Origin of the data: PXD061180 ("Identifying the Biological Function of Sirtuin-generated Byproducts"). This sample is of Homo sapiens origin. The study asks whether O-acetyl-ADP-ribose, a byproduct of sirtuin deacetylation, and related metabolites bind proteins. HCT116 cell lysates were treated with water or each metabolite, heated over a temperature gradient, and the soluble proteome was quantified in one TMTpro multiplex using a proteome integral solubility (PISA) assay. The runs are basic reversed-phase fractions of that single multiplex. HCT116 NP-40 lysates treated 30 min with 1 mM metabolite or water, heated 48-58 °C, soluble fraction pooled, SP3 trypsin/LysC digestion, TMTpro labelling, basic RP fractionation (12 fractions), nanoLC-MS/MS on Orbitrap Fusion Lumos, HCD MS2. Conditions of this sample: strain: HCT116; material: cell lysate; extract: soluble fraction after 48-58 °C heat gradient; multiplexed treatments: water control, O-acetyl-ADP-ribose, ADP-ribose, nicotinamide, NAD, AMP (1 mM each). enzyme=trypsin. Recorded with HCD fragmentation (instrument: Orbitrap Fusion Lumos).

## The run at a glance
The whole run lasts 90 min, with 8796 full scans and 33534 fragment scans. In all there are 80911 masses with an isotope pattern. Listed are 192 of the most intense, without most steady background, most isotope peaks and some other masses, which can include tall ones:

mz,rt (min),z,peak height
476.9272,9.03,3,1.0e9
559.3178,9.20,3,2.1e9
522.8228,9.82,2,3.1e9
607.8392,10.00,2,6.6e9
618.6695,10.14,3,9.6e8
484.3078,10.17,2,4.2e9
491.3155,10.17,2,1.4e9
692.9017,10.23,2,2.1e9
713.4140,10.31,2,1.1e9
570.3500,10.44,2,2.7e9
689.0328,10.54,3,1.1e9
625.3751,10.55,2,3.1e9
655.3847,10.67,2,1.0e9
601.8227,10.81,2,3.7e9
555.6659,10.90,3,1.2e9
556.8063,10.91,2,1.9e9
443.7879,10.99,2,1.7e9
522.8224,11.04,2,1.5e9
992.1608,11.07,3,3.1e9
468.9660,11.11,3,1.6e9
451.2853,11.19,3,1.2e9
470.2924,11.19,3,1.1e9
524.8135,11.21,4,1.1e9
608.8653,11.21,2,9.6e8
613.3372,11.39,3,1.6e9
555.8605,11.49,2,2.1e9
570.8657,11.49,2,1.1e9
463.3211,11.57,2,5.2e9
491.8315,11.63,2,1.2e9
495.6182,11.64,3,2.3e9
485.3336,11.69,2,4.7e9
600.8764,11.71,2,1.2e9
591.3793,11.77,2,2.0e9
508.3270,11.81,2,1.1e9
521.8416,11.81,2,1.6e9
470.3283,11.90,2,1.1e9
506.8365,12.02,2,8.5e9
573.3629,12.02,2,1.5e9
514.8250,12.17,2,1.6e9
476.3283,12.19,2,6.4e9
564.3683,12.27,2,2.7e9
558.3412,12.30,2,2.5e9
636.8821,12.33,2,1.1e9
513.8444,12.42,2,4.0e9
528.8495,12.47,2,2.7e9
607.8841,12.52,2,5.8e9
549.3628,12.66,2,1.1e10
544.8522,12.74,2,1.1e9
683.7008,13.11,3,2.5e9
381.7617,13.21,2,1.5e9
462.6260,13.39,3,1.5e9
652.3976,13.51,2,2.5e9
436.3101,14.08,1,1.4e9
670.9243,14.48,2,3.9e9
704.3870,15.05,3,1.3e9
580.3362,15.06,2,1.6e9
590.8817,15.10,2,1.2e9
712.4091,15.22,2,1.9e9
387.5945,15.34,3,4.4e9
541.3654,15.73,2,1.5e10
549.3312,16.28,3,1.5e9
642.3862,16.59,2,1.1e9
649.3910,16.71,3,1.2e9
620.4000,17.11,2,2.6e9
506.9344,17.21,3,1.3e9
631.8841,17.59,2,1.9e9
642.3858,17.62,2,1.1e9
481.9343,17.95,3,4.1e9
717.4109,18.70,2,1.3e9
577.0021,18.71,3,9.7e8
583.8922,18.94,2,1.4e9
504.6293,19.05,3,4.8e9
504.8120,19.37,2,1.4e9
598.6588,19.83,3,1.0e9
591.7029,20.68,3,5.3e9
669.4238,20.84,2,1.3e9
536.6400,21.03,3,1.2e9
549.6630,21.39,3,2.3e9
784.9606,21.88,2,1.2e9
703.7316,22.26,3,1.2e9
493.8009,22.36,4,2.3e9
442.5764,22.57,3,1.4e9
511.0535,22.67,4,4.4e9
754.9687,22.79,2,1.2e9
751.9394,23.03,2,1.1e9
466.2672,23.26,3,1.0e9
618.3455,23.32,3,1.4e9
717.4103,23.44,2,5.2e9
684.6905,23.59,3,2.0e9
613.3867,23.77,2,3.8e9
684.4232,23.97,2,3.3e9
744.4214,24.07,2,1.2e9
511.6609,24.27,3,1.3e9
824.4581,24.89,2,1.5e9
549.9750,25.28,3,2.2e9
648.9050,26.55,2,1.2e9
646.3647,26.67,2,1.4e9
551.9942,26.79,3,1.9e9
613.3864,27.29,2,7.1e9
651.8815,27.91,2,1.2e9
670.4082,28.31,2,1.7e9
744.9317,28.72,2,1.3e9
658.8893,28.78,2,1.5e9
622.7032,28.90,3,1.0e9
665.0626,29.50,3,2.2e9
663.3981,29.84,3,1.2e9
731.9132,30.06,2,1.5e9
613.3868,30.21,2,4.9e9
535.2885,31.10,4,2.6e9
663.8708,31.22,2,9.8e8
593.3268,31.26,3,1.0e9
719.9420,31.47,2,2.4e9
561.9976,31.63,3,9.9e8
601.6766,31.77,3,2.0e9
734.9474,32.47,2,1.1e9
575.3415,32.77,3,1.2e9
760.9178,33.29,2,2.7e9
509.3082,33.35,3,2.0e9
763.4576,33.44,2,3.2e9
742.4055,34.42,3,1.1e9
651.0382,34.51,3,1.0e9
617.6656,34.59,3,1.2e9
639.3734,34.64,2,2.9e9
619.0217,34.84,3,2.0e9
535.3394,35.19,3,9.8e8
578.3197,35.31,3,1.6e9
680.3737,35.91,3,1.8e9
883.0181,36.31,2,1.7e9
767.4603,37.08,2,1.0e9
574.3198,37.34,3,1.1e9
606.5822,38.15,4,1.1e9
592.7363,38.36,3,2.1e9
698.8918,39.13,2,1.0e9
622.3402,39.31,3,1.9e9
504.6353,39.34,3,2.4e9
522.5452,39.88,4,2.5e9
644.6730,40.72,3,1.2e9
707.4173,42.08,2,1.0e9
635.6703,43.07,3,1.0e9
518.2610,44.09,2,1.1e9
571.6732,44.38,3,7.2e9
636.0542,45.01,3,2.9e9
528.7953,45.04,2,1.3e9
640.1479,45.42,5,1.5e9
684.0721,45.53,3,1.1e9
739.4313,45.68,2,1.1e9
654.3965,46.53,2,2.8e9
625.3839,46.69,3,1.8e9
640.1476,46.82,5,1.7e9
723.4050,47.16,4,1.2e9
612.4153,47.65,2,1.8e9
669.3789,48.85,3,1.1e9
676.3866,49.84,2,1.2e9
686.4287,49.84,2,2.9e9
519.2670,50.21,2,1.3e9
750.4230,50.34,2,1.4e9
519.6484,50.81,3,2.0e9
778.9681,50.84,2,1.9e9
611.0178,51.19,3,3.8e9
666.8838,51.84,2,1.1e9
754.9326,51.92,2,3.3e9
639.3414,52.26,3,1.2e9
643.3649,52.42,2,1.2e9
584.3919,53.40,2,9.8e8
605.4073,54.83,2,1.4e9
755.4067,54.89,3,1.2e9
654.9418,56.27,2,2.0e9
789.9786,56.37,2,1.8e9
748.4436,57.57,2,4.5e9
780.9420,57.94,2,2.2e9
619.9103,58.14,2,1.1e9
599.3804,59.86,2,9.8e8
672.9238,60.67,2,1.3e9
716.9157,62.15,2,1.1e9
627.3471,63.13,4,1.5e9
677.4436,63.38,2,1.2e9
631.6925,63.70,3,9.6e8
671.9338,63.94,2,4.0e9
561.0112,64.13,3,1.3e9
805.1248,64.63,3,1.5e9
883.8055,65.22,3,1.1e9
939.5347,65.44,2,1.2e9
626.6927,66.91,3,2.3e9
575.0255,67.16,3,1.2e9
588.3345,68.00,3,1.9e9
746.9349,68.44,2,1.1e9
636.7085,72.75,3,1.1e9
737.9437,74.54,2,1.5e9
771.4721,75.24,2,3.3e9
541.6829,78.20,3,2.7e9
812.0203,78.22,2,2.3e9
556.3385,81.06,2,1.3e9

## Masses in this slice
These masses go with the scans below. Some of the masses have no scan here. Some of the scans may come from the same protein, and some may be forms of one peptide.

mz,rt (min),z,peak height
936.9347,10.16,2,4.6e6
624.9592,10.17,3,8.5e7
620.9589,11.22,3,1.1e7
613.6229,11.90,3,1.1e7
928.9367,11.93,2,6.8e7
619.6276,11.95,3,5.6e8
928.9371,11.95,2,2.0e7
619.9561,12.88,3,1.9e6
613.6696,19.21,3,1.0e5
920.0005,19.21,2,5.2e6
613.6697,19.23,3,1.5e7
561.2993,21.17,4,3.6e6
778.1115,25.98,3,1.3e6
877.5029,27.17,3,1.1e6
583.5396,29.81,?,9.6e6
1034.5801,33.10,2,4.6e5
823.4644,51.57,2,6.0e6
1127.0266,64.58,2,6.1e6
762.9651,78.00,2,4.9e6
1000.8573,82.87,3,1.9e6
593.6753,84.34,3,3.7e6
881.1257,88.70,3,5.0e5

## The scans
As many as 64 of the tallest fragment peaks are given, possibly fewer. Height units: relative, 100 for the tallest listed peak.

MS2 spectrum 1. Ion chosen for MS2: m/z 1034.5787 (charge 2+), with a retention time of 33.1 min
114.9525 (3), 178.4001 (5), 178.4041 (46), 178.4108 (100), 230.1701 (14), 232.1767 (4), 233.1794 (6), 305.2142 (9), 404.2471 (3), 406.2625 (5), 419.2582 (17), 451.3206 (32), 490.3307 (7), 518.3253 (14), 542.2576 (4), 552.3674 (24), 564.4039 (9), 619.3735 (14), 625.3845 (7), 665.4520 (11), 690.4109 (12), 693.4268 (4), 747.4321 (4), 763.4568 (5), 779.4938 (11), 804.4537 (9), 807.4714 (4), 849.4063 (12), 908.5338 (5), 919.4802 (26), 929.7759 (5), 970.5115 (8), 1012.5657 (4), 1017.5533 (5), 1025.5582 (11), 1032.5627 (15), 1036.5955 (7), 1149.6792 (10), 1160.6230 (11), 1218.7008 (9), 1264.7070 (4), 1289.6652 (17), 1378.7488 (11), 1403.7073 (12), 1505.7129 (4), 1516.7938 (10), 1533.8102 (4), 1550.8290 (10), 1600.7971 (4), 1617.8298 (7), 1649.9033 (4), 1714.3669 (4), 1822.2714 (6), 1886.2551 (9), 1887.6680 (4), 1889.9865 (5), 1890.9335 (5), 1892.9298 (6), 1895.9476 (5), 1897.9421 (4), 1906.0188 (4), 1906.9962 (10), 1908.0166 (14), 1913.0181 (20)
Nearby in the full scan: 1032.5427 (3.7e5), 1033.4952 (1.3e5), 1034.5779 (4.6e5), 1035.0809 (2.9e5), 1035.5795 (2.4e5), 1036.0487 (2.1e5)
What it could be: {"[TMTpro]-NVTANDLQENITK[TMTpro]": 0.99}
Protein: Rho GTPase-activating protein 19 (ARHGAP19, Q14CB8)
Annotated peaks:
m/z 451.3206: y1
m/z 552.3674: y2
m/z 665.4520: y3
m/z 779.4938: y4
m/z 908.5338: y5
m/z 1036.5955: y6
m/z 1149.6792: y7
m/z 1264.7070: y8
m/z 1378.7488: y9
m/z 1550.8290: y11
m/z 1649.9033: y12
m/z 419.2582: b1
m/z 518.3253: b2
m/z 619.3735: b3
m/z 690.4109: b4
m/z 804.4537: b5
m/z 919.4802: b6
m/z 1032.5627: b7
m/z 1160.6230: b8
m/z 1289.6652: b9
m/z 1403.7073: b10
m/z 1516.7938: b11
m/z 1617.8298: b12
m/z 1533.8102: y11-NH3
m/z 490.3307: a2
m/z 305.2142: tag ion

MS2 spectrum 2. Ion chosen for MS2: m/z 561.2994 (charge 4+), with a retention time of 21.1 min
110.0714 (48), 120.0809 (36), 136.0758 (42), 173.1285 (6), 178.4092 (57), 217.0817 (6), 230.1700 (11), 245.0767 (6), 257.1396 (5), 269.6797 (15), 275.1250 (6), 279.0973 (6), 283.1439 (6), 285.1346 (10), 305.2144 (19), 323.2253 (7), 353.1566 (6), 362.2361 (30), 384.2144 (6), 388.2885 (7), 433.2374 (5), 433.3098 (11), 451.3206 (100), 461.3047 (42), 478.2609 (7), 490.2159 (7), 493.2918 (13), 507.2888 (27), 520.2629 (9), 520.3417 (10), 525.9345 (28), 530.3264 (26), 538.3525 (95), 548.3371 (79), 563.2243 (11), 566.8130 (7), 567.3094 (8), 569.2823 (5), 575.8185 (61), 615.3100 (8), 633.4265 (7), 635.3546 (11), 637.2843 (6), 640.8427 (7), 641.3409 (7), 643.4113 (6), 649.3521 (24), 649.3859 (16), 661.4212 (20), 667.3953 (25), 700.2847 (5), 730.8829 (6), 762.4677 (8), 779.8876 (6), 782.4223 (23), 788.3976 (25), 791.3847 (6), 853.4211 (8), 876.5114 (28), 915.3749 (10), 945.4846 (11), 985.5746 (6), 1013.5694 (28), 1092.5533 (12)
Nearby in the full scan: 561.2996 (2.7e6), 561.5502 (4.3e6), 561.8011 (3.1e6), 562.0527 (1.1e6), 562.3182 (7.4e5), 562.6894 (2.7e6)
What it could be: {"[TMTpro]-GVSLTNHHFYDESK[TMTpro]": 0.99}
Protein: Glucosidase 2 subunit beta (PRKCSH, P14314)
Annotated peaks:
m/z 451.3206: y1
m/z 538.3525: y2
m/z 269.6797: y2++
m/z 667.3953: y3
m/z 782.4223: y4
m/z 945.4846: y5
m/z 1092.5533: y6
m/z 615.3100: y7++
m/z 791.3847: y10++
m/z 362.2361: b1
m/z 461.3047: b2
m/z 548.3371: b3
m/z 661.4212: b4
m/z 762.4677: b5
m/z 876.5114: b6
m/z 1013.5694: b7
m/z 507.2888: b7++
m/z 575.8185: b8++
m/z 384.2144: b8+++
m/z 649.3521: b9++
m/z 433.2374: b9+++
m/z 730.8829: b10++
m/z 788.3976: b11++
m/z 525.9345: b11+++
m/z 649.3859: y3-H2O
m/z 530.3264: b3-H2O
m/z 643.4113: b4-H2O
m/z 566.8130: b8-H2O++
m/z 567.3094: b8-NH3++
m/z 640.8427: b9-NH3++
m/z 779.8876: b11-NH3++
m/z 433.3098: a2
m/z 520.3417: a3
m/z 633.4265: a4
m/z 985.5746: a7
m/z 217.0817: ES internal
m/z 245.0767: DE internal
m/z 257.1396: HF-CO internal
m/z 275.1250: HH internal
m/z 279.0973: YD internal
m/z 285.1346: HF internal
m/z 353.1566: TNH internal
m/z 490.2159: TNHH internal
m/z 563.2243: HFYD internal
m/z 110.0714: immonium H
m/z 120.0809: immonium F
m/z 136.0758: immonium Y
m/z 305.2144: tag ion
m/z 641.3409: b9-NH3++ isotope

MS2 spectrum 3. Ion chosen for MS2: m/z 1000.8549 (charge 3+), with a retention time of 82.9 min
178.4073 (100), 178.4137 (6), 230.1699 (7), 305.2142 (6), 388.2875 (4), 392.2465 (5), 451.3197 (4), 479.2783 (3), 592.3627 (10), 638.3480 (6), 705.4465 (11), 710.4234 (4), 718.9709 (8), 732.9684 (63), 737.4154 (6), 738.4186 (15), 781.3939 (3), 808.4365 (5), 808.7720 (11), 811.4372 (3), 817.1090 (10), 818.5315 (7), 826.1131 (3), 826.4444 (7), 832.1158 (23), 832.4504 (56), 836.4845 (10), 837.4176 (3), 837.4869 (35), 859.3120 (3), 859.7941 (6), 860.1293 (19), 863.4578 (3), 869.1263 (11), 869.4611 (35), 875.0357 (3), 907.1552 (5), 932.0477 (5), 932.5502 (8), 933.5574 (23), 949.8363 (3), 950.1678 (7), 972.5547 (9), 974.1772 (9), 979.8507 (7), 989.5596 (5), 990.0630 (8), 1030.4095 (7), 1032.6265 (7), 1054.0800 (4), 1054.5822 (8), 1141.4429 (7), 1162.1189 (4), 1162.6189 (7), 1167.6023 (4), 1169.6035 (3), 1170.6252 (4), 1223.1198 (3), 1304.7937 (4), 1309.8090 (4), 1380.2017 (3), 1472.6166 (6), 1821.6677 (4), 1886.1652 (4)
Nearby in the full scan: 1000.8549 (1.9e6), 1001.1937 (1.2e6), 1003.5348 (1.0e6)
What it could be: {"[TMTpro]-SSILLDVK[TMTpro]PWDDETDM[Oxidation]AQLEA": 0.99}
Protein: Elongation factor 1-delta (EEF1D, P29692)
Annotated peaks:
m/z 392.2465: b1
m/z 479.2783: b2
m/z 592.3627: b3
m/z 705.4465: b4
m/z 818.5315: b5
m/z 933.5574: b6
m/z 1032.6265: b7
m/z 732.9684: b8++
m/z 932.0477: b11++
m/z 989.5596: b12++
m/z 1054.0800: b13++
m/z 1162.1189: b15++
m/z 1472.6166: y13-CH4SO
m/z 305.2142: tag ion
m/z 932.5502: b11++ isotope
m/z 990.0630: b12++ isotope
m/z 1054.5822: b13++ isotope
m/z 1162.6189: b15++ isotope

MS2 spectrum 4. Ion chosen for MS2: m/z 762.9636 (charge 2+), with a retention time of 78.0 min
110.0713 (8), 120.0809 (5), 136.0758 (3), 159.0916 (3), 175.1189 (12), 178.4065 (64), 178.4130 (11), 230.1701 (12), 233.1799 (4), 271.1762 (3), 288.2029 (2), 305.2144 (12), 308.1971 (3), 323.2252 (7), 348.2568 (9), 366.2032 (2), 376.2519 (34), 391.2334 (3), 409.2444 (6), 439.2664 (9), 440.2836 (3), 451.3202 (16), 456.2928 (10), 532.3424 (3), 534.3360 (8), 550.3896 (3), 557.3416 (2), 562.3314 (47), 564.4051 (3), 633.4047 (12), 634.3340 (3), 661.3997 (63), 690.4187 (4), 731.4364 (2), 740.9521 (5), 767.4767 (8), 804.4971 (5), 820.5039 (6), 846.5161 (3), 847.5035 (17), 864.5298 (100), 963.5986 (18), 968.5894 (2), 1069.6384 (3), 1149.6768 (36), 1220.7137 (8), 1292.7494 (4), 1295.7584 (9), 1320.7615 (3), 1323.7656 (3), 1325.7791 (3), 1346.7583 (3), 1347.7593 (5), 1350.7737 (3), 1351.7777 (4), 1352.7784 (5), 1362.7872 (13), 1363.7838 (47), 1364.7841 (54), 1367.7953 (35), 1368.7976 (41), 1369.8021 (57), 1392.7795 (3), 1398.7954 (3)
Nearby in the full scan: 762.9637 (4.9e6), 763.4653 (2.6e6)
What it could be: {"[TMTpro]-AWVPPLTPALR": 0.99}
Protein: Proline and serine-rich protein 3 (PROSER3, Q2NL68)
Annotated peaks:
m/z 175.1189: y1
m/z 288.2029: y2
m/z 456.2928: y4
m/z 557.3416: y5
m/z 767.4767: y7
m/z 864.5298: y8
m/z 963.5986: y9
m/z 1149.6768: y10
m/z 376.2519: b1
m/z 562.3314: b2
m/z 661.3997: b3
m/z 968.5894: b6
m/z 1069.6384: b7
m/z 271.1762: y2-NH3
m/z 439.2664: y4-NH3
m/z 846.5161: y8-H2O
m/z 847.5035: y8-NH3
m/z 348.2568: a1
m/z 534.3360: a2
m/z 633.4047: a3
m/z 308.1971: PPL internal
m/z 409.2444: PPLT internal
m/z 159.0916: immonium W
m/z 305.2144: tag ion

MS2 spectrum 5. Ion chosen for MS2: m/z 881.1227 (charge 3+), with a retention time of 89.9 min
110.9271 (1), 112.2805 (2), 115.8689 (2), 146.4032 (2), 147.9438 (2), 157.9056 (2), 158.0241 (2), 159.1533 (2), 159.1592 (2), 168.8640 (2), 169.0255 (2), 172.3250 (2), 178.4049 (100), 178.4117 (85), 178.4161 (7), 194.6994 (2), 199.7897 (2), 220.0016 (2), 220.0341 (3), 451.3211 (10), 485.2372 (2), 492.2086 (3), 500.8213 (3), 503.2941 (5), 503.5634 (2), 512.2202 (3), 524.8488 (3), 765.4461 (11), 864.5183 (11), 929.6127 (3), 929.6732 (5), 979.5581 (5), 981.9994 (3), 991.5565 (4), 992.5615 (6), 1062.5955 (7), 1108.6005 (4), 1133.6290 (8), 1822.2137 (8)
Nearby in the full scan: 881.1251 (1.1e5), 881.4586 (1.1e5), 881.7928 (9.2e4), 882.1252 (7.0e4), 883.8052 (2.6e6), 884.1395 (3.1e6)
What it could be: no confident match

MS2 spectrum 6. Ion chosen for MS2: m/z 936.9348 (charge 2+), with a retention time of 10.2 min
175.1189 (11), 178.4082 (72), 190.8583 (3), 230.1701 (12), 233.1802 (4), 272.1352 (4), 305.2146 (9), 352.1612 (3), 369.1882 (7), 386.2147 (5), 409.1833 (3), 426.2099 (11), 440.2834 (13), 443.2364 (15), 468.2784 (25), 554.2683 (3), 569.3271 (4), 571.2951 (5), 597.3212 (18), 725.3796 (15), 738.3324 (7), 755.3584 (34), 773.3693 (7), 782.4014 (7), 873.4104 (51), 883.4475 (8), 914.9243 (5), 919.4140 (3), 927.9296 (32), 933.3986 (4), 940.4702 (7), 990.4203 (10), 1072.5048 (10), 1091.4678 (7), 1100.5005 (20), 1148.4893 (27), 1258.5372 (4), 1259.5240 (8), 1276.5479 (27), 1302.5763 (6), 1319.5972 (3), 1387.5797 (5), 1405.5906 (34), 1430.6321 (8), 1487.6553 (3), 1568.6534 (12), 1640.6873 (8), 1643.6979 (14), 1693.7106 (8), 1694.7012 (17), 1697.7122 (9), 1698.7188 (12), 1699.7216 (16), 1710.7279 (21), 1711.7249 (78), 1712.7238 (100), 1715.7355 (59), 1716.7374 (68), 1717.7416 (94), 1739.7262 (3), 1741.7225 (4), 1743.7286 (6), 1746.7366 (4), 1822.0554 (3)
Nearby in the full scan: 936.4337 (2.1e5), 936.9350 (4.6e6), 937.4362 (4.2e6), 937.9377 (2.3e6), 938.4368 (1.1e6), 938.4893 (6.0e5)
What it could be: {"[TMTpro]-YEQGTGC[Carbamidomethyl]W[Oxidation]QGPNR": 0.90}
Protein: Glucosidase 2 subunit beta (PRKCSH, P14314)
Annotated peaks:
m/z 175.1189: y1
m/z 386.2147: y3
m/z 443.2364: y4
m/z 571.2951: y5
m/z 773.3693: y6
m/z 933.3986: y7
m/z 990.4203: y8
m/z 1091.4678: y9
m/z 1148.4893: y10
m/z 1276.5479: y11
m/z 1405.5906: y12
m/z 468.2784: b1
m/z 597.3212: b2
m/z 725.3796: b3
m/z 782.4014: b4
m/z 883.4475: b5
m/z 940.4702: b6
m/z 1100.5005: b7
m/z 1302.5763: b8
m/z 1430.6321: b9
m/z 1487.6553: b10
m/z 272.1352: y2-NH3
m/z 369.1882: y3-NH3
m/z 426.2099: y4-NH3
m/z 554.2683: y5-NH3
m/z 1258.5372: y11-H2O
m/z 1259.5240: y11-NH3
m/z 1387.5797: y12-H2O
m/z 440.2834: a1
m/z 569.3271: a2
m/z 1072.5048: a7
m/z 927.9296: precursor-H2O++
m/z 305.2146: tag ion

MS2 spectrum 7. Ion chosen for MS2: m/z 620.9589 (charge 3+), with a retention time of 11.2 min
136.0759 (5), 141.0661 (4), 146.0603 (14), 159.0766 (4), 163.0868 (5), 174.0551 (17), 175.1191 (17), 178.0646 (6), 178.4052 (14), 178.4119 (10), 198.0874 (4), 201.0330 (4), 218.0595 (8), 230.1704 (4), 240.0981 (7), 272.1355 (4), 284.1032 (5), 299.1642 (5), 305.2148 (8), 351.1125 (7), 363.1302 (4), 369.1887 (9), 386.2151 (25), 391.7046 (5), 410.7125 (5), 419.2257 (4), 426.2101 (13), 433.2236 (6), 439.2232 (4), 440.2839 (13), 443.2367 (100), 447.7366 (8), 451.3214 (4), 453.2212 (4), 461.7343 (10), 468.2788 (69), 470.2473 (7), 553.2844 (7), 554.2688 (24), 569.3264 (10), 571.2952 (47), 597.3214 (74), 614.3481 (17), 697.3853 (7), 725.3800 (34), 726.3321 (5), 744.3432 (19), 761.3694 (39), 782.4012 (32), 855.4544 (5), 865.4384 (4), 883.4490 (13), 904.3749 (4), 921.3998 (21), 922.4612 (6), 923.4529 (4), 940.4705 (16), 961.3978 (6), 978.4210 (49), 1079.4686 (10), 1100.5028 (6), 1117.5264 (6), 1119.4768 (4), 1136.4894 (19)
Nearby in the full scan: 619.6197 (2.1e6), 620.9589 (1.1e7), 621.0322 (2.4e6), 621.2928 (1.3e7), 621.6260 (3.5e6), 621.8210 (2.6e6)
Relative to scan 6, the neutral mass is about 12.00 Da lighter. Shared peaks include scan 6's b4, b5, b6, b7, y1, y3, y4 and y5. Moved by the same mass: scan 6's y6 to 761.3694, y7 to 921.3998, y8 to 978.4210, y9 to 1079.4686, y10 to 1136.4894.
What it could be: {"[TMTpro]-YEQGTGC[Carbamidomethyl]W[Trp->Kynurenin]QGPNR": 0.90}
Protein: Glucosidase 2 subunit beta (PRKCSH, P14314)
Annotated peaks:
m/z 175.1191: y1
m/z 386.2151: y3
m/z 443.2367: y4
m/z 571.2952: y5
m/z 761.3694: y6
m/z 921.3998: y7
m/z 978.4210: y8
m/z 1079.4686: y9
m/z 1136.4894: y10
m/z 468.2788: b1
m/z 597.3214: b2
m/z 725.3800: b3
m/z 782.4012: b4
m/z 883.4490: b5
m/z 940.4705: b6
m/z 1100.5028: b7
m/z 272.1355: y2-NH3
m/z 369.1887: y3-NH3
m/z 426.2101: y4-NH3
m/z 554.2688: y5-NH3
m/z 744.3432: y6-NH3
m/z 904.3749: y7-NH3
m/z 961.3978: y8-NH3
m/z 865.4384: b5-H2O
m/z 922.4612: b6-H2O
m/z 440.2839: a1
m/z 569.3264: a2
m/z 697.3853: a3
m/z 855.4544: a5
m/z 141.0661: GT-H2O internal
m/z 159.0766: GT internal
m/z 218.0595: GC[Carbamidomethyl] internal
m/z 351.1125: C[Carbamidomethyl]W[Trp->Kynurenin] internal
m/z 136.0759: immonium Y
m/z 305.2148: tag ion

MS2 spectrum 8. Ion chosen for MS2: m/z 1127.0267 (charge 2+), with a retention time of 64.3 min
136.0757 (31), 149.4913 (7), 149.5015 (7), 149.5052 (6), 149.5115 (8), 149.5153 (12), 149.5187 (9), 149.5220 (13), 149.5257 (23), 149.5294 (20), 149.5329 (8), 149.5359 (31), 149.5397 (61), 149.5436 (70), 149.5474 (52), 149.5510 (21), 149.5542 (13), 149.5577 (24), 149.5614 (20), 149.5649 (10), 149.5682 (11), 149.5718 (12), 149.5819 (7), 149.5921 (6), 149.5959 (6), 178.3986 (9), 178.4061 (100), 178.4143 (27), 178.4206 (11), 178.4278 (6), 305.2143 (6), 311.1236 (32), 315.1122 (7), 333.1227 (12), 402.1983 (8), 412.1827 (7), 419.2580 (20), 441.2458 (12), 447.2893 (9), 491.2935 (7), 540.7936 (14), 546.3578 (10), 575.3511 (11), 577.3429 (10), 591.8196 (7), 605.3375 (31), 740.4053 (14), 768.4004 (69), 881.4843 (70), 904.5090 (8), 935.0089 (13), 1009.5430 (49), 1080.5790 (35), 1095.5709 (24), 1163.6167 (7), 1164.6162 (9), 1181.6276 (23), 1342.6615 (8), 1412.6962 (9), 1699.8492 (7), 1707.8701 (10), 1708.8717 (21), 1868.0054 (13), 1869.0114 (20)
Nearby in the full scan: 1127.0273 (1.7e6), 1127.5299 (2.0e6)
What it could be: {"[TMTpro]-NWYIQATC[Carbamidomethyl]ATSGDGLYE": 0.99}
Protein: ADP-ribosylation factor 1 (ARF1, P84077) (or a close relative)
Annotated peaks:
m/z 311.1236: y2
m/z 419.2580: b1
m/z 605.3375: b2
m/z 768.4004: b3
m/z 881.4843: b4
m/z 1009.5430: b5
m/z 1080.5790: b6
m/z 1181.6276: b7
m/z 1412.6962: b9
m/z 1163.6167: b7-H2O
m/z 577.3429: a2
m/z 740.4053: a3
m/z 315.1122: ATC[Carbamidomethyl]-H2O internal
m/z 333.1227: ATC[Carbamidomethyl] internal
m/z 136.0757: immonium Y
m/z 305.2143: tag ion
m/z 1164.6162: b7-H2O isotope

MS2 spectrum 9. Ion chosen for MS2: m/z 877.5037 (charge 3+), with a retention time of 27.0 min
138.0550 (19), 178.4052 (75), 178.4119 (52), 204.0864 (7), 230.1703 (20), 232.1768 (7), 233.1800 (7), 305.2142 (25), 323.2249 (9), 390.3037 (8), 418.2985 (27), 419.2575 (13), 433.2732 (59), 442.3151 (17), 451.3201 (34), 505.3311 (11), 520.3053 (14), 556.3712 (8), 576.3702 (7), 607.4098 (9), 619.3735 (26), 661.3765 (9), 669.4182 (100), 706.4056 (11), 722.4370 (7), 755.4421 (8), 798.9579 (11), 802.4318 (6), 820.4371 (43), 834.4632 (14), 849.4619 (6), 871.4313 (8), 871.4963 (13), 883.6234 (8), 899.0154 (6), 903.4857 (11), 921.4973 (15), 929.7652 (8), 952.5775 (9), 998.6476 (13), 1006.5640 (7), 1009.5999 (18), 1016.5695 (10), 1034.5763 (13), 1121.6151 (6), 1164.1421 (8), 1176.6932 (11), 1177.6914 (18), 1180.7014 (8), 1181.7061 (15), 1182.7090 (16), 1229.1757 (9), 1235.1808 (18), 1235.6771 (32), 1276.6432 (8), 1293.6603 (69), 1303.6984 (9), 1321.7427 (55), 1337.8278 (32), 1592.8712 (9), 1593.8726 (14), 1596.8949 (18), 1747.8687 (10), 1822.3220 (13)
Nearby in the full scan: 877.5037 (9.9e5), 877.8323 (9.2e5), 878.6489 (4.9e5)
What it could be: {"[TMTpro]-NTVSQSISGDPEIDK[TMTpro]K[TMTpro]": 0.90}
Protein: Eukaryotic translation initiation factor 2A (EIF2A, Q9BY44)
Annotated peaks:
m/z 451.3201: y1
m/z 883.6234: y2
m/z 442.3151: y2++
m/z 998.6476: y3
m/z 556.3712: y4++
m/z 1337.8278: y6
m/z 669.4182: y6++
m/z 755.4421: y8++
m/z 798.9579: y9++
m/z 899.0154: y11++
m/z 1006.5640: y13++
m/z 419.2575: b1
m/z 520.3053: b2
m/z 619.3735: b3
m/z 706.4056: b4
m/z 834.4632: b5
m/z 921.4973: b6
m/z 1034.5763: b7
m/z 1121.6151: b8
m/z 1293.6603: b10
m/z 1747.8687: b14
m/z 903.4857: b6-H2O
m/z 1016.5695: b7-H2O
m/z 1276.6432: b10-NH3
m/z 871.4963: precursor-H2O+++
m/z 305.2142: tag ion

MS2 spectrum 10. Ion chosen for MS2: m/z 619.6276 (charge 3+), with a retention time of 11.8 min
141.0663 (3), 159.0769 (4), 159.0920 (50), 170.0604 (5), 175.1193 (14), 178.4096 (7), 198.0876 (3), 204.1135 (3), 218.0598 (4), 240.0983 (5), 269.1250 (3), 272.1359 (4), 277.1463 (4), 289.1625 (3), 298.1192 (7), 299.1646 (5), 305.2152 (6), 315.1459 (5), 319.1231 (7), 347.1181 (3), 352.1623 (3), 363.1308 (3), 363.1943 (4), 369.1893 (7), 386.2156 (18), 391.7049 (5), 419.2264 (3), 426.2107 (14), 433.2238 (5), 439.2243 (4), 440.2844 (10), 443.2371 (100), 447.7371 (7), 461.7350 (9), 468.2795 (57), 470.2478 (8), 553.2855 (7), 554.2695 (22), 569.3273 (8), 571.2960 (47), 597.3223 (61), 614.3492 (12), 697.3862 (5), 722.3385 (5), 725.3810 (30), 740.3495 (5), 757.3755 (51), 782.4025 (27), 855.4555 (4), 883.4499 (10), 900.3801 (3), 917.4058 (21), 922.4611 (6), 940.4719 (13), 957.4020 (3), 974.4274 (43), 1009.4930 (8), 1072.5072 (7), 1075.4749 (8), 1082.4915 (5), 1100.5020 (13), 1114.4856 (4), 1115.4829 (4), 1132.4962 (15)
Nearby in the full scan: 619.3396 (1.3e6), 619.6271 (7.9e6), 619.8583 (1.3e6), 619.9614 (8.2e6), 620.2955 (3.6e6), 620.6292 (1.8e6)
Against scan 7, this peptide measures about 3.99 Da lighter. Shared peaks include that scan's b4, b5, b6, b7, y1, y3, y4 and y5. Moved by the same mass: that scan's y6 to 757.3755, y7 to 917.4058, y8 to 974.4274, y9 to 1075.4749, y10 to 1132.4962.
What it could be: {"[TMTpro]-YEQGTGC[Carbamidomethyl]WQGPNR": 0.99}
Protein: Glucosidase 2 subunit beta (PRKCSH, P14314)
Annotated peaks:
m/z 175.1193: y1
m/z 289.1625: y2
m/z 386.2156: y3
m/z 443.2371: y4
m/z 571.2960: y5
m/z 757.3755: y6
m/z 917.4058: y7
m/z 974.4274: y8
m/z 1075.4749: y9
m/z 1132.4962: y10
m/z 468.2795: b1
m/z 597.3223: b2
m/z 725.3810: b3
m/z 782.4025: b4
m/z 883.4499: b5
m/z 940.4719: b6
m/z 1100.5020: b7
m/z 272.1359: y2-NH3
m/z 369.1893: y3-NH3
m/z 426.2107: y4-NH3
m/z 554.2695: y5-NH3
m/z 740.3495: y6-NH3
m/z 900.3801: y7-NH3
m/z 957.4020: y8-NH3
m/z 1114.4856: y10-H2O
m/z 922.4611: b6-H2O
m/z 1082.4915: b7-H2O
m/z 440.2844: a1
m/z 569.3273: a2
m/z 697.3862: a3
m/z 855.4555: a5
m/z 1072.5072: a7
m/z 141.0663: GT-H2O internal
m/z 159.0769: GT internal
m/z 218.0598: GC[Carbamidomethyl] internal
m/z 269.1250: GPN internal
m/z 315.1459: WQ internal
m/z 319.1231: C[Carbamidomethyl]W-CO internal
m/z 347.1181: C[Carbamidomethyl]W internal
m/z 159.0920: immonium W
m/z 305.2152: tag ion
m/z 1115.4829: y10-H2O isotope

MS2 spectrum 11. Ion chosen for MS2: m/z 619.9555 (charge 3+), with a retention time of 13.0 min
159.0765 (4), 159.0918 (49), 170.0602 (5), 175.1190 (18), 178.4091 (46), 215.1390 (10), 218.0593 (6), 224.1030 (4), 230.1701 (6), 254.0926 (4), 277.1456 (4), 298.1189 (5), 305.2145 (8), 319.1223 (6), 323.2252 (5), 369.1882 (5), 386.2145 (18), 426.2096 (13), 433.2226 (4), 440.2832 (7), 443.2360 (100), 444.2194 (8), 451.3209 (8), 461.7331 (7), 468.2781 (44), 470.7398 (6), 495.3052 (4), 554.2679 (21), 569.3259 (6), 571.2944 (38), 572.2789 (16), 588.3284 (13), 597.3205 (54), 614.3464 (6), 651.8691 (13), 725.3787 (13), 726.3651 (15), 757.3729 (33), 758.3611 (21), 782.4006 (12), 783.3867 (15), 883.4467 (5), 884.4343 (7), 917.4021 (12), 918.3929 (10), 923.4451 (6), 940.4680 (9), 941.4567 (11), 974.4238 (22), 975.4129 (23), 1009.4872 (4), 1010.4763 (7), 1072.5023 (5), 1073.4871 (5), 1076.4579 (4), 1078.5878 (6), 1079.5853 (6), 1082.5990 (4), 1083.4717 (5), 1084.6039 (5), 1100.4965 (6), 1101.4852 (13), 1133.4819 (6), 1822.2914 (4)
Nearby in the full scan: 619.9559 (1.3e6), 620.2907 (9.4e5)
Relative to scan 10, the neutral mass is about 0.98 Da heavier. Recurring here: that scan's b3, b4, b5, b6, b7, y1, y3 and y4. Shifted by that mass: scan 10's y5 to 572.2789, y6 to 758.3611, y7 to 918.3929, y8 to 975.4129, y9 to 1076.4579.
What it could be: {"[TMTpro]-YEQGTGC[Carbamidomethyl]WQ[Deamidated]GPNR": 0.75, "[TMTpro]-YEQ[Deamidated]GTGC[Carbamidomethyl]WQGPNR": 0.05}
Same sequence; the site is what is uncertain.
Protein: Glucosidase 2 subunit beta (PRKCSH, P14314)
Annotated peaks, taking the likeliest candidate:
m/z 175.1190: y1
m/z 386.2145: y3
m/z 443.2360: y4
m/z 572.2789: y5
m/z 758.3611: y6
m/z 918.3929: y7
m/z 975.4129: y8
m/z 1076.4579: y9
m/z 1133.4819: y10
m/z 468.2781: b1
m/z 597.3205: b2
m/z 725.3787: b3
m/z 782.4006: b4
m/z 883.4467: b5
m/z 940.4680: b6
m/z 1100.4965: b7
m/z 369.1882: y3-NH3
m/z 426.2096: y4-NH3
m/z 923.4451: b6-NH3
m/z 1083.4717: b7-NH3
m/z 440.2832: a1
m/z 569.3259: a2
m/z 1072.5023: a7
m/z 159.0765: GT internal
m/z 218.0593: GC[Carbamidomethyl] internal
m/z 159.0918: immonium W
m/z 305.2145: tag ion

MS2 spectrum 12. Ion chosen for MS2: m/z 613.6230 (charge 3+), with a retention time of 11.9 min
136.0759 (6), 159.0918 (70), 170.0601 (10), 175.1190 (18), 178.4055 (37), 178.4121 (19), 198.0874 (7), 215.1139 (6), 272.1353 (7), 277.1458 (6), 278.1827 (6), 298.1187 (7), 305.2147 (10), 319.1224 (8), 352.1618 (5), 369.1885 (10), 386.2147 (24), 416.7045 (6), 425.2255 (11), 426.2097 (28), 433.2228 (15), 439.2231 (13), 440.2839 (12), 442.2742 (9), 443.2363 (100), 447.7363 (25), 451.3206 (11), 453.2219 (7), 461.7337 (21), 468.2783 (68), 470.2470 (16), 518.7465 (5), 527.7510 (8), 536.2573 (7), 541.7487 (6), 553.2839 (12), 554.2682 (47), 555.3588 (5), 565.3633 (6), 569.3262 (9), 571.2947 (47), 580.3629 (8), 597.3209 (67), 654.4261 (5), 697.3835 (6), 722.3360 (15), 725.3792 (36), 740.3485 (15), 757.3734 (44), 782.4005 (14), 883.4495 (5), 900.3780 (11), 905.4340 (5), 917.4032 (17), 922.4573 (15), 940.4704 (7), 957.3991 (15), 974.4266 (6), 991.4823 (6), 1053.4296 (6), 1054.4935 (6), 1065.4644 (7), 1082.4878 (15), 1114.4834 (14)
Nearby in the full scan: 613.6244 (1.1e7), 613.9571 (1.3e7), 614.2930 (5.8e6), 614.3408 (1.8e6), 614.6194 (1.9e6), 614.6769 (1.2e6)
Against scan 10, the neutral mass is about 18.01 Da lighter. Recurring here: scan 10's b4, y1, y3, y4, y5, y6, y7 and y8. Moved by the same mass: scan 10's b6 to 922.4573, b7 to 1082.4878, y10 to 1114.4834.
What it could be: {"[TMTpro]-YEQGT[Dehydrated]GC[Carbamidomethyl]WQGPNR": 0.90}
Protein: Glucosidase 2 subunit beta (PRKCSH, P14314)
Annotated peaks:
m/z 175.1190: y1
m/z 386.2147: y3
m/z 443.2363: y4
m/z 571.2947: y5
m/z 757.3734: y6
m/z 917.4032: y7
m/z 974.4266: y8
m/z 1114.4834: y10
m/z 468.2783: b1
m/z 597.3209: b2
m/z 725.3792: b3
m/z 782.4005: b4
m/z 922.4573: b6
m/z 1082.4878: b7
m/z 272.1353: y2-NH3
m/z 369.1885: y3-NH3
m/z 425.2255: y4-H2O
m/z 426.2097: y4-NH3
m/z 554.2682: y5-NH3
m/z 740.3485: y6-NH3
m/z 900.3780: y7-NH3
m/z 957.3991: y8-NH3
m/z 905.4340: b6-NH3
m/z 1065.4644: b7-NH3
m/z 440.2839: a1
m/z 569.3262: a2
m/z 697.3835: a3
m/z 1054.4935: a7
m/z 198.0874: GT[Dehydrated]G internal
m/z 136.0759: immonium Y
m/z 159.0918: immonium W
m/z 305.2147: tag ion

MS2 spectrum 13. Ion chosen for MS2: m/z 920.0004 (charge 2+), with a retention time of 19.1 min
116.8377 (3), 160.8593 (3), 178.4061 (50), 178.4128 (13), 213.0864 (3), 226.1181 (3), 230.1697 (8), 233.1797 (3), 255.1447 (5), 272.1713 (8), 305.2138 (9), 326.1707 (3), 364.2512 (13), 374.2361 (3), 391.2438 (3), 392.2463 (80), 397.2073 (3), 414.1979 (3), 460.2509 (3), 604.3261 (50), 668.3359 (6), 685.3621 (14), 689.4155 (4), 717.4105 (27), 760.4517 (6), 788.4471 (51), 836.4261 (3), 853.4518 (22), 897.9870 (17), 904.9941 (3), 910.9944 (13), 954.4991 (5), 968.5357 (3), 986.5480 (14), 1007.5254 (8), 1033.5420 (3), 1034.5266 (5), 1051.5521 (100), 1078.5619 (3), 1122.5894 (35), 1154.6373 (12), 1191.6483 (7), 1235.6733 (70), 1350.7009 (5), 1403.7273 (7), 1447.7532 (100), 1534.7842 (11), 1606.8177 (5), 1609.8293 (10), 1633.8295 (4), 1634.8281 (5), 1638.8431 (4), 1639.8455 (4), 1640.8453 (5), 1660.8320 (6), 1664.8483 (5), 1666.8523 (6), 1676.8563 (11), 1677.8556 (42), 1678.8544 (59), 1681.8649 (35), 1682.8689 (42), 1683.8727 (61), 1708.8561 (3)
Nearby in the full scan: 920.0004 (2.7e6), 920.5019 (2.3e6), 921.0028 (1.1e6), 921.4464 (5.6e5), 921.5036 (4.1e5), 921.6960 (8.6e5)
What it could be: {"[TMTpro]-SPDLAPTPAPQSTPR": 0.99}
Protein: Eukaryotic translation initiation factor 2A (EIF2A, Q9BY44)
Annotated peaks:
m/z 272.1713: y2
m/z 460.2509: y4
m/z 685.3621: y6
m/z 853.4518: y8
m/z 954.4991: y9
m/z 1051.5521: y10
m/z 1122.5894: y11
m/z 1235.6733: y12
m/z 1350.7009: y13
m/z 1447.7532: y14
m/z 392.2463: b1
m/z 604.3261: b3
m/z 717.4105: b4
m/z 788.4471: b5
m/z 986.5480: b7
m/z 1154.6373: b9
m/z 255.1447: y2-NH3
m/z 668.3359: y6-NH3
m/z 836.4261: y8-NH3
m/z 1033.5420: y10-H2O
m/z 1034.5266: y10-NH3
m/z 968.5357: b7-H2O
m/z 364.2512: a1
m/z 689.4155: a4
m/z 760.4517: a5
m/z 910.9944: precursor-H2O++
m/z 213.0864: PD internal
m/z 226.1181: PQ internal
m/z 326.1707: PDL internal
m/z 397.2073: PDLA internal
m/z 414.1979: PQST internal
m/z 305.2138: tag ion

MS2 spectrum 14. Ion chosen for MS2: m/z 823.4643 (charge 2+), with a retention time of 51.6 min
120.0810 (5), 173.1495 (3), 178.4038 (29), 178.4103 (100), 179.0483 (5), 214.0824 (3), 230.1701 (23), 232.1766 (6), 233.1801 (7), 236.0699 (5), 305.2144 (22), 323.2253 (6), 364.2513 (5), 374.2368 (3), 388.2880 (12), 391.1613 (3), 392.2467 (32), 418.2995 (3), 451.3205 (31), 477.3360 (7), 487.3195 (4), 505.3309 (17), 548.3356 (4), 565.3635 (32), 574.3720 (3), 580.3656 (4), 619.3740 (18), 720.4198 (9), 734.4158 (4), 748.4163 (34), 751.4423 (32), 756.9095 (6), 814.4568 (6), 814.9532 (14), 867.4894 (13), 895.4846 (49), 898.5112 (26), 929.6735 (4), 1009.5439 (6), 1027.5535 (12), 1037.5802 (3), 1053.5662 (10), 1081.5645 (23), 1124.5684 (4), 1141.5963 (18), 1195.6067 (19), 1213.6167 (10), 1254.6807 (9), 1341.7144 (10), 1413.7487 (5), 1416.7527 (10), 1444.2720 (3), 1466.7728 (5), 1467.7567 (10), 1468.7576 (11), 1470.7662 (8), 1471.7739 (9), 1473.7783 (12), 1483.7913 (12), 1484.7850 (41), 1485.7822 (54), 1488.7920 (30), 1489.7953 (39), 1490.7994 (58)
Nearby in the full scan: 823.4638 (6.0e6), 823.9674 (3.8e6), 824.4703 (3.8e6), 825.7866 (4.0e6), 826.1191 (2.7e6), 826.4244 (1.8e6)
What it could be: {"[TMTpro]-SINEFWNK[TMTpro]": 0.99}
Protein: Kinetochore protein Spc25 (SPC25, Q9HBM1)
Annotated peaks:
m/z 451.3205: y1
m/z 565.3635: y2
m/z 751.4423: y3
m/z 898.5112: y4
m/z 1027.5535: y5
m/z 1141.5963: y6
m/z 1254.6807: y7
m/z 392.2467: b1
m/z 505.3309: b2
m/z 619.3740: b3
m/z 748.4163: b4
m/z 895.4846: b5
m/z 1081.5645: b6
m/z 1195.6067: b7
m/z 548.3356: y2-NH3
m/z 734.4158: y3-NH3
m/z 1009.5439: y5-H2O
m/z 1124.5684: y6-NH3
m/z 487.3195: b2-H2O
m/z 364.2513: a1
m/z 477.3360: a2
m/z 720.4198: a4
m/z 867.4894: a5
m/z 1053.5662: a6
m/z 814.4568: precursor-H2O++
m/z 814.9532: precursor-NH3++
m/z 391.1613: NEF internal
m/z 120.0810: immonium F
m/z 305.2144: tag ion

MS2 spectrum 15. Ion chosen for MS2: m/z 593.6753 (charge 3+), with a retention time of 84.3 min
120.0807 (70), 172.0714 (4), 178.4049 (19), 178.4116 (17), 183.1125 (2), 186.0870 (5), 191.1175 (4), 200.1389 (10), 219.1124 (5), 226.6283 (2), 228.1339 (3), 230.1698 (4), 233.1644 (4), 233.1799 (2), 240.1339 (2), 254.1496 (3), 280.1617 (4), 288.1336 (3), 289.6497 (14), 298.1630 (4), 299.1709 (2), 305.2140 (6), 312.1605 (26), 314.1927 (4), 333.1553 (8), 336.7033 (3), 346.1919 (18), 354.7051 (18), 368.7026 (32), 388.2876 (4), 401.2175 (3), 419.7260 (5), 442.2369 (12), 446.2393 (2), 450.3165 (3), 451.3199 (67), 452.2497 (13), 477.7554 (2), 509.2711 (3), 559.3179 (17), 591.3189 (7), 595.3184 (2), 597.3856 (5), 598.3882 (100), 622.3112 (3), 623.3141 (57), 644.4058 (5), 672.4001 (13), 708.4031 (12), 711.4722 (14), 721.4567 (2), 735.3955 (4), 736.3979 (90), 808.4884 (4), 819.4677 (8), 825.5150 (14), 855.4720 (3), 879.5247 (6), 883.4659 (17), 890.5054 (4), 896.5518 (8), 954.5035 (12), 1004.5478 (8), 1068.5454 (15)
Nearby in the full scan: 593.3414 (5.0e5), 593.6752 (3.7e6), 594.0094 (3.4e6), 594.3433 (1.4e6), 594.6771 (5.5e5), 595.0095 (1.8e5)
What it could be: {"[TMTpro]-M[Oxidation]GNIFANLFK[TMTpro]": 0.99}
Protein: ADP-ribosylation factor 1 (ARF1, P84077)
Annotated peaks:
m/z 451.3199: y1
m/z 598.3882: y2
m/z 711.4722: y3
m/z 825.5150: y4
m/z 896.5518: y5
m/z 452.2497: b1
m/z 509.2711: b2
m/z 623.3141: b3
m/z 736.3979: b4
m/z 883.4659: b5
m/z 954.5035: b6
m/z 1068.5454: b7
m/z 808.4884: y4-NH3
m/z 879.5247: y5-NH3
m/z 559.3179: b3-CH4SO
m/z 672.4001: b4-CH4SO
m/z 819.4677: b5-CH4SO
m/z 890.5054: b6-CH4SO
m/z 1004.5478: b7-CH4SO
m/z 595.3184: a3
m/z 708.4031: a4
m/z 855.4720: a5
m/z 172.0714: GN internal
m/z 186.0870: AN internal
m/z 191.1175: FA-CO internal
m/z 200.1389: NI-CO internal
m/z 219.1124: FA internal
m/z 228.1339: NI internal
m/z 299.1709: ANL internal
m/z 333.1553: FAN internal
m/z 446.2393: NIFA internal
m/z 120.0807: immonium F
m/z 305.2140: tag ion

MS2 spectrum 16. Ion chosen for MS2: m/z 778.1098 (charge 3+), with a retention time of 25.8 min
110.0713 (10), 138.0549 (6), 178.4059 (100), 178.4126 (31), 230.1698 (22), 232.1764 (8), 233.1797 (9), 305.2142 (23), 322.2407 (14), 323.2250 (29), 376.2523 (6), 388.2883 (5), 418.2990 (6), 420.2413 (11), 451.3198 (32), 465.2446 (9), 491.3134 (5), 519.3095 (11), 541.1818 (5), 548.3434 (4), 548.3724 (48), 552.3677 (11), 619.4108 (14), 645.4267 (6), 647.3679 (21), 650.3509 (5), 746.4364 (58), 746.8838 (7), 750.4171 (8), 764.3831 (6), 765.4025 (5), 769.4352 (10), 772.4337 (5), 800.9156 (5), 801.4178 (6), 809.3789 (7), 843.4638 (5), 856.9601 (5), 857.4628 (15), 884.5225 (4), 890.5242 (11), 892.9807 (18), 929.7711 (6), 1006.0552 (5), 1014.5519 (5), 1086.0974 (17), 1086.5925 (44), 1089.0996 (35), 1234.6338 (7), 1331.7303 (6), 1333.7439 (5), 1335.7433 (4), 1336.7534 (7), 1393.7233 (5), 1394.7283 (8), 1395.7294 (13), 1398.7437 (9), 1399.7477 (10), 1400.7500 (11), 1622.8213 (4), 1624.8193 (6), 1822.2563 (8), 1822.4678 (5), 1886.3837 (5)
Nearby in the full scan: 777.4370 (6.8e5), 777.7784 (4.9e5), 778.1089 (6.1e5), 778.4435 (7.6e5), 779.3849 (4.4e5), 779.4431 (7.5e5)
What it could be: no reliable match

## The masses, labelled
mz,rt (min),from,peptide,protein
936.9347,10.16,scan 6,[TMTpro]-YEQGTGC[Carbamidomethyl]W[Oxidation]QGPNR,PRKCSH
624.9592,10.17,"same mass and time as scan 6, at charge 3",[TMTpro]-YEQGTGC[Carbamidomethyl]W[Oxidation]QGPNR,PRKCSH
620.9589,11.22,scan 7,[TMTpro]-YEQGTGC[Carbamidomethyl]W[Trp->Kynurenin]QGPNR,PRKCSH
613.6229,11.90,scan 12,[TMTpro]-YEQGT[Dehydrated]GC[Carbamidomethyl]WQGPNR,PRKCSH
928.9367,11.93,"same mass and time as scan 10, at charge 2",[TMTpro]-YEQGTGC[Carbamidomethyl]WQGPNR,PRKCSH
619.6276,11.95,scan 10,[TMTpro]-YEQGTGC[Carbamidomethyl]WQGPNR,PRKCSH
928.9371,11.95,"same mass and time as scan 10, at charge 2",[TMTpro]-YEQGTGC[Carbamidomethyl]WQGPNR,PRKCSH
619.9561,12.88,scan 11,[TMTpro]-YEQGTGC[Carbamidomethyl]WQ[Deamidated]GPNR (site uncertain),PRKCSH
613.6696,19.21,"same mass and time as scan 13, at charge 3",[TMTpro]-SPDLAPTPAPQSTPR,EIF2A
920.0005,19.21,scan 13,[TMTpro]-SPDLAPTPAPQSTPR,EIF2A
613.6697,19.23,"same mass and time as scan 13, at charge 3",[TMTpro]-SPDLAPTPAPQSTPR,EIF2A
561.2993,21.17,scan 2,[TMTpro]-GVSLTNHHFYDESK[TMTpro],PRKCSH
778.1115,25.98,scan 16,unlabelled,-
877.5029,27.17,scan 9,[TMTpro]-NTVSQSISGDPEIDK[TMTpro]K[TMTpro],EIF2A
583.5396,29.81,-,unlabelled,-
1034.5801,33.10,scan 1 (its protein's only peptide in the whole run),[TMTpro]-NVTANDLQENITK[TMTpro],ARHGAP19 (rests on one peptide)
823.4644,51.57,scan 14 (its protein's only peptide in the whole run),[TMTpro]-SINEFWNK[TMTpro],SPC25 (rests on one peptide)
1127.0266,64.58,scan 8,[TMTpro]-NWYIQATC[Carbamidomethyl]ATSGDGLYE,ARF1 (or a close relative)
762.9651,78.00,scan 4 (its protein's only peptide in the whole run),[TMTpro]-AWVPPLTPALR,PROSER3 (rests on one peptide)
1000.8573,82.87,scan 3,[TMTpro]-SSILLDVK[TMTpro]PWDDETDM[Oxidation]AQLEA,EEF1D
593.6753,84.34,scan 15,[TMTpro]-M[Oxidation]GNIFANLFK[TMTpro],ARF1
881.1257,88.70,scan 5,unlabelled,-

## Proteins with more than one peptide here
- Scans 2, 6, 7, 10, 11 and 12: 2 peptides of Glucosidase 2 subunit beta (PRKCSH, P14314). These scans cover residues 22-35 and 465-477 of its 528 residues.
- Scans 8 and 15: 2 peptides of ADP-ribosylation factor 1 (ARF1, P84077). These scans cover residues 1-10 and 152-168 of its 181 residues. 1 of the peptides could also come from a close relative.
- Scans 9 and 13: 2 peptides of Eukaryotic translation initiation factor 2A (EIF2A, Q9BY44). These scans cover residues 506-536 of its 585 residues.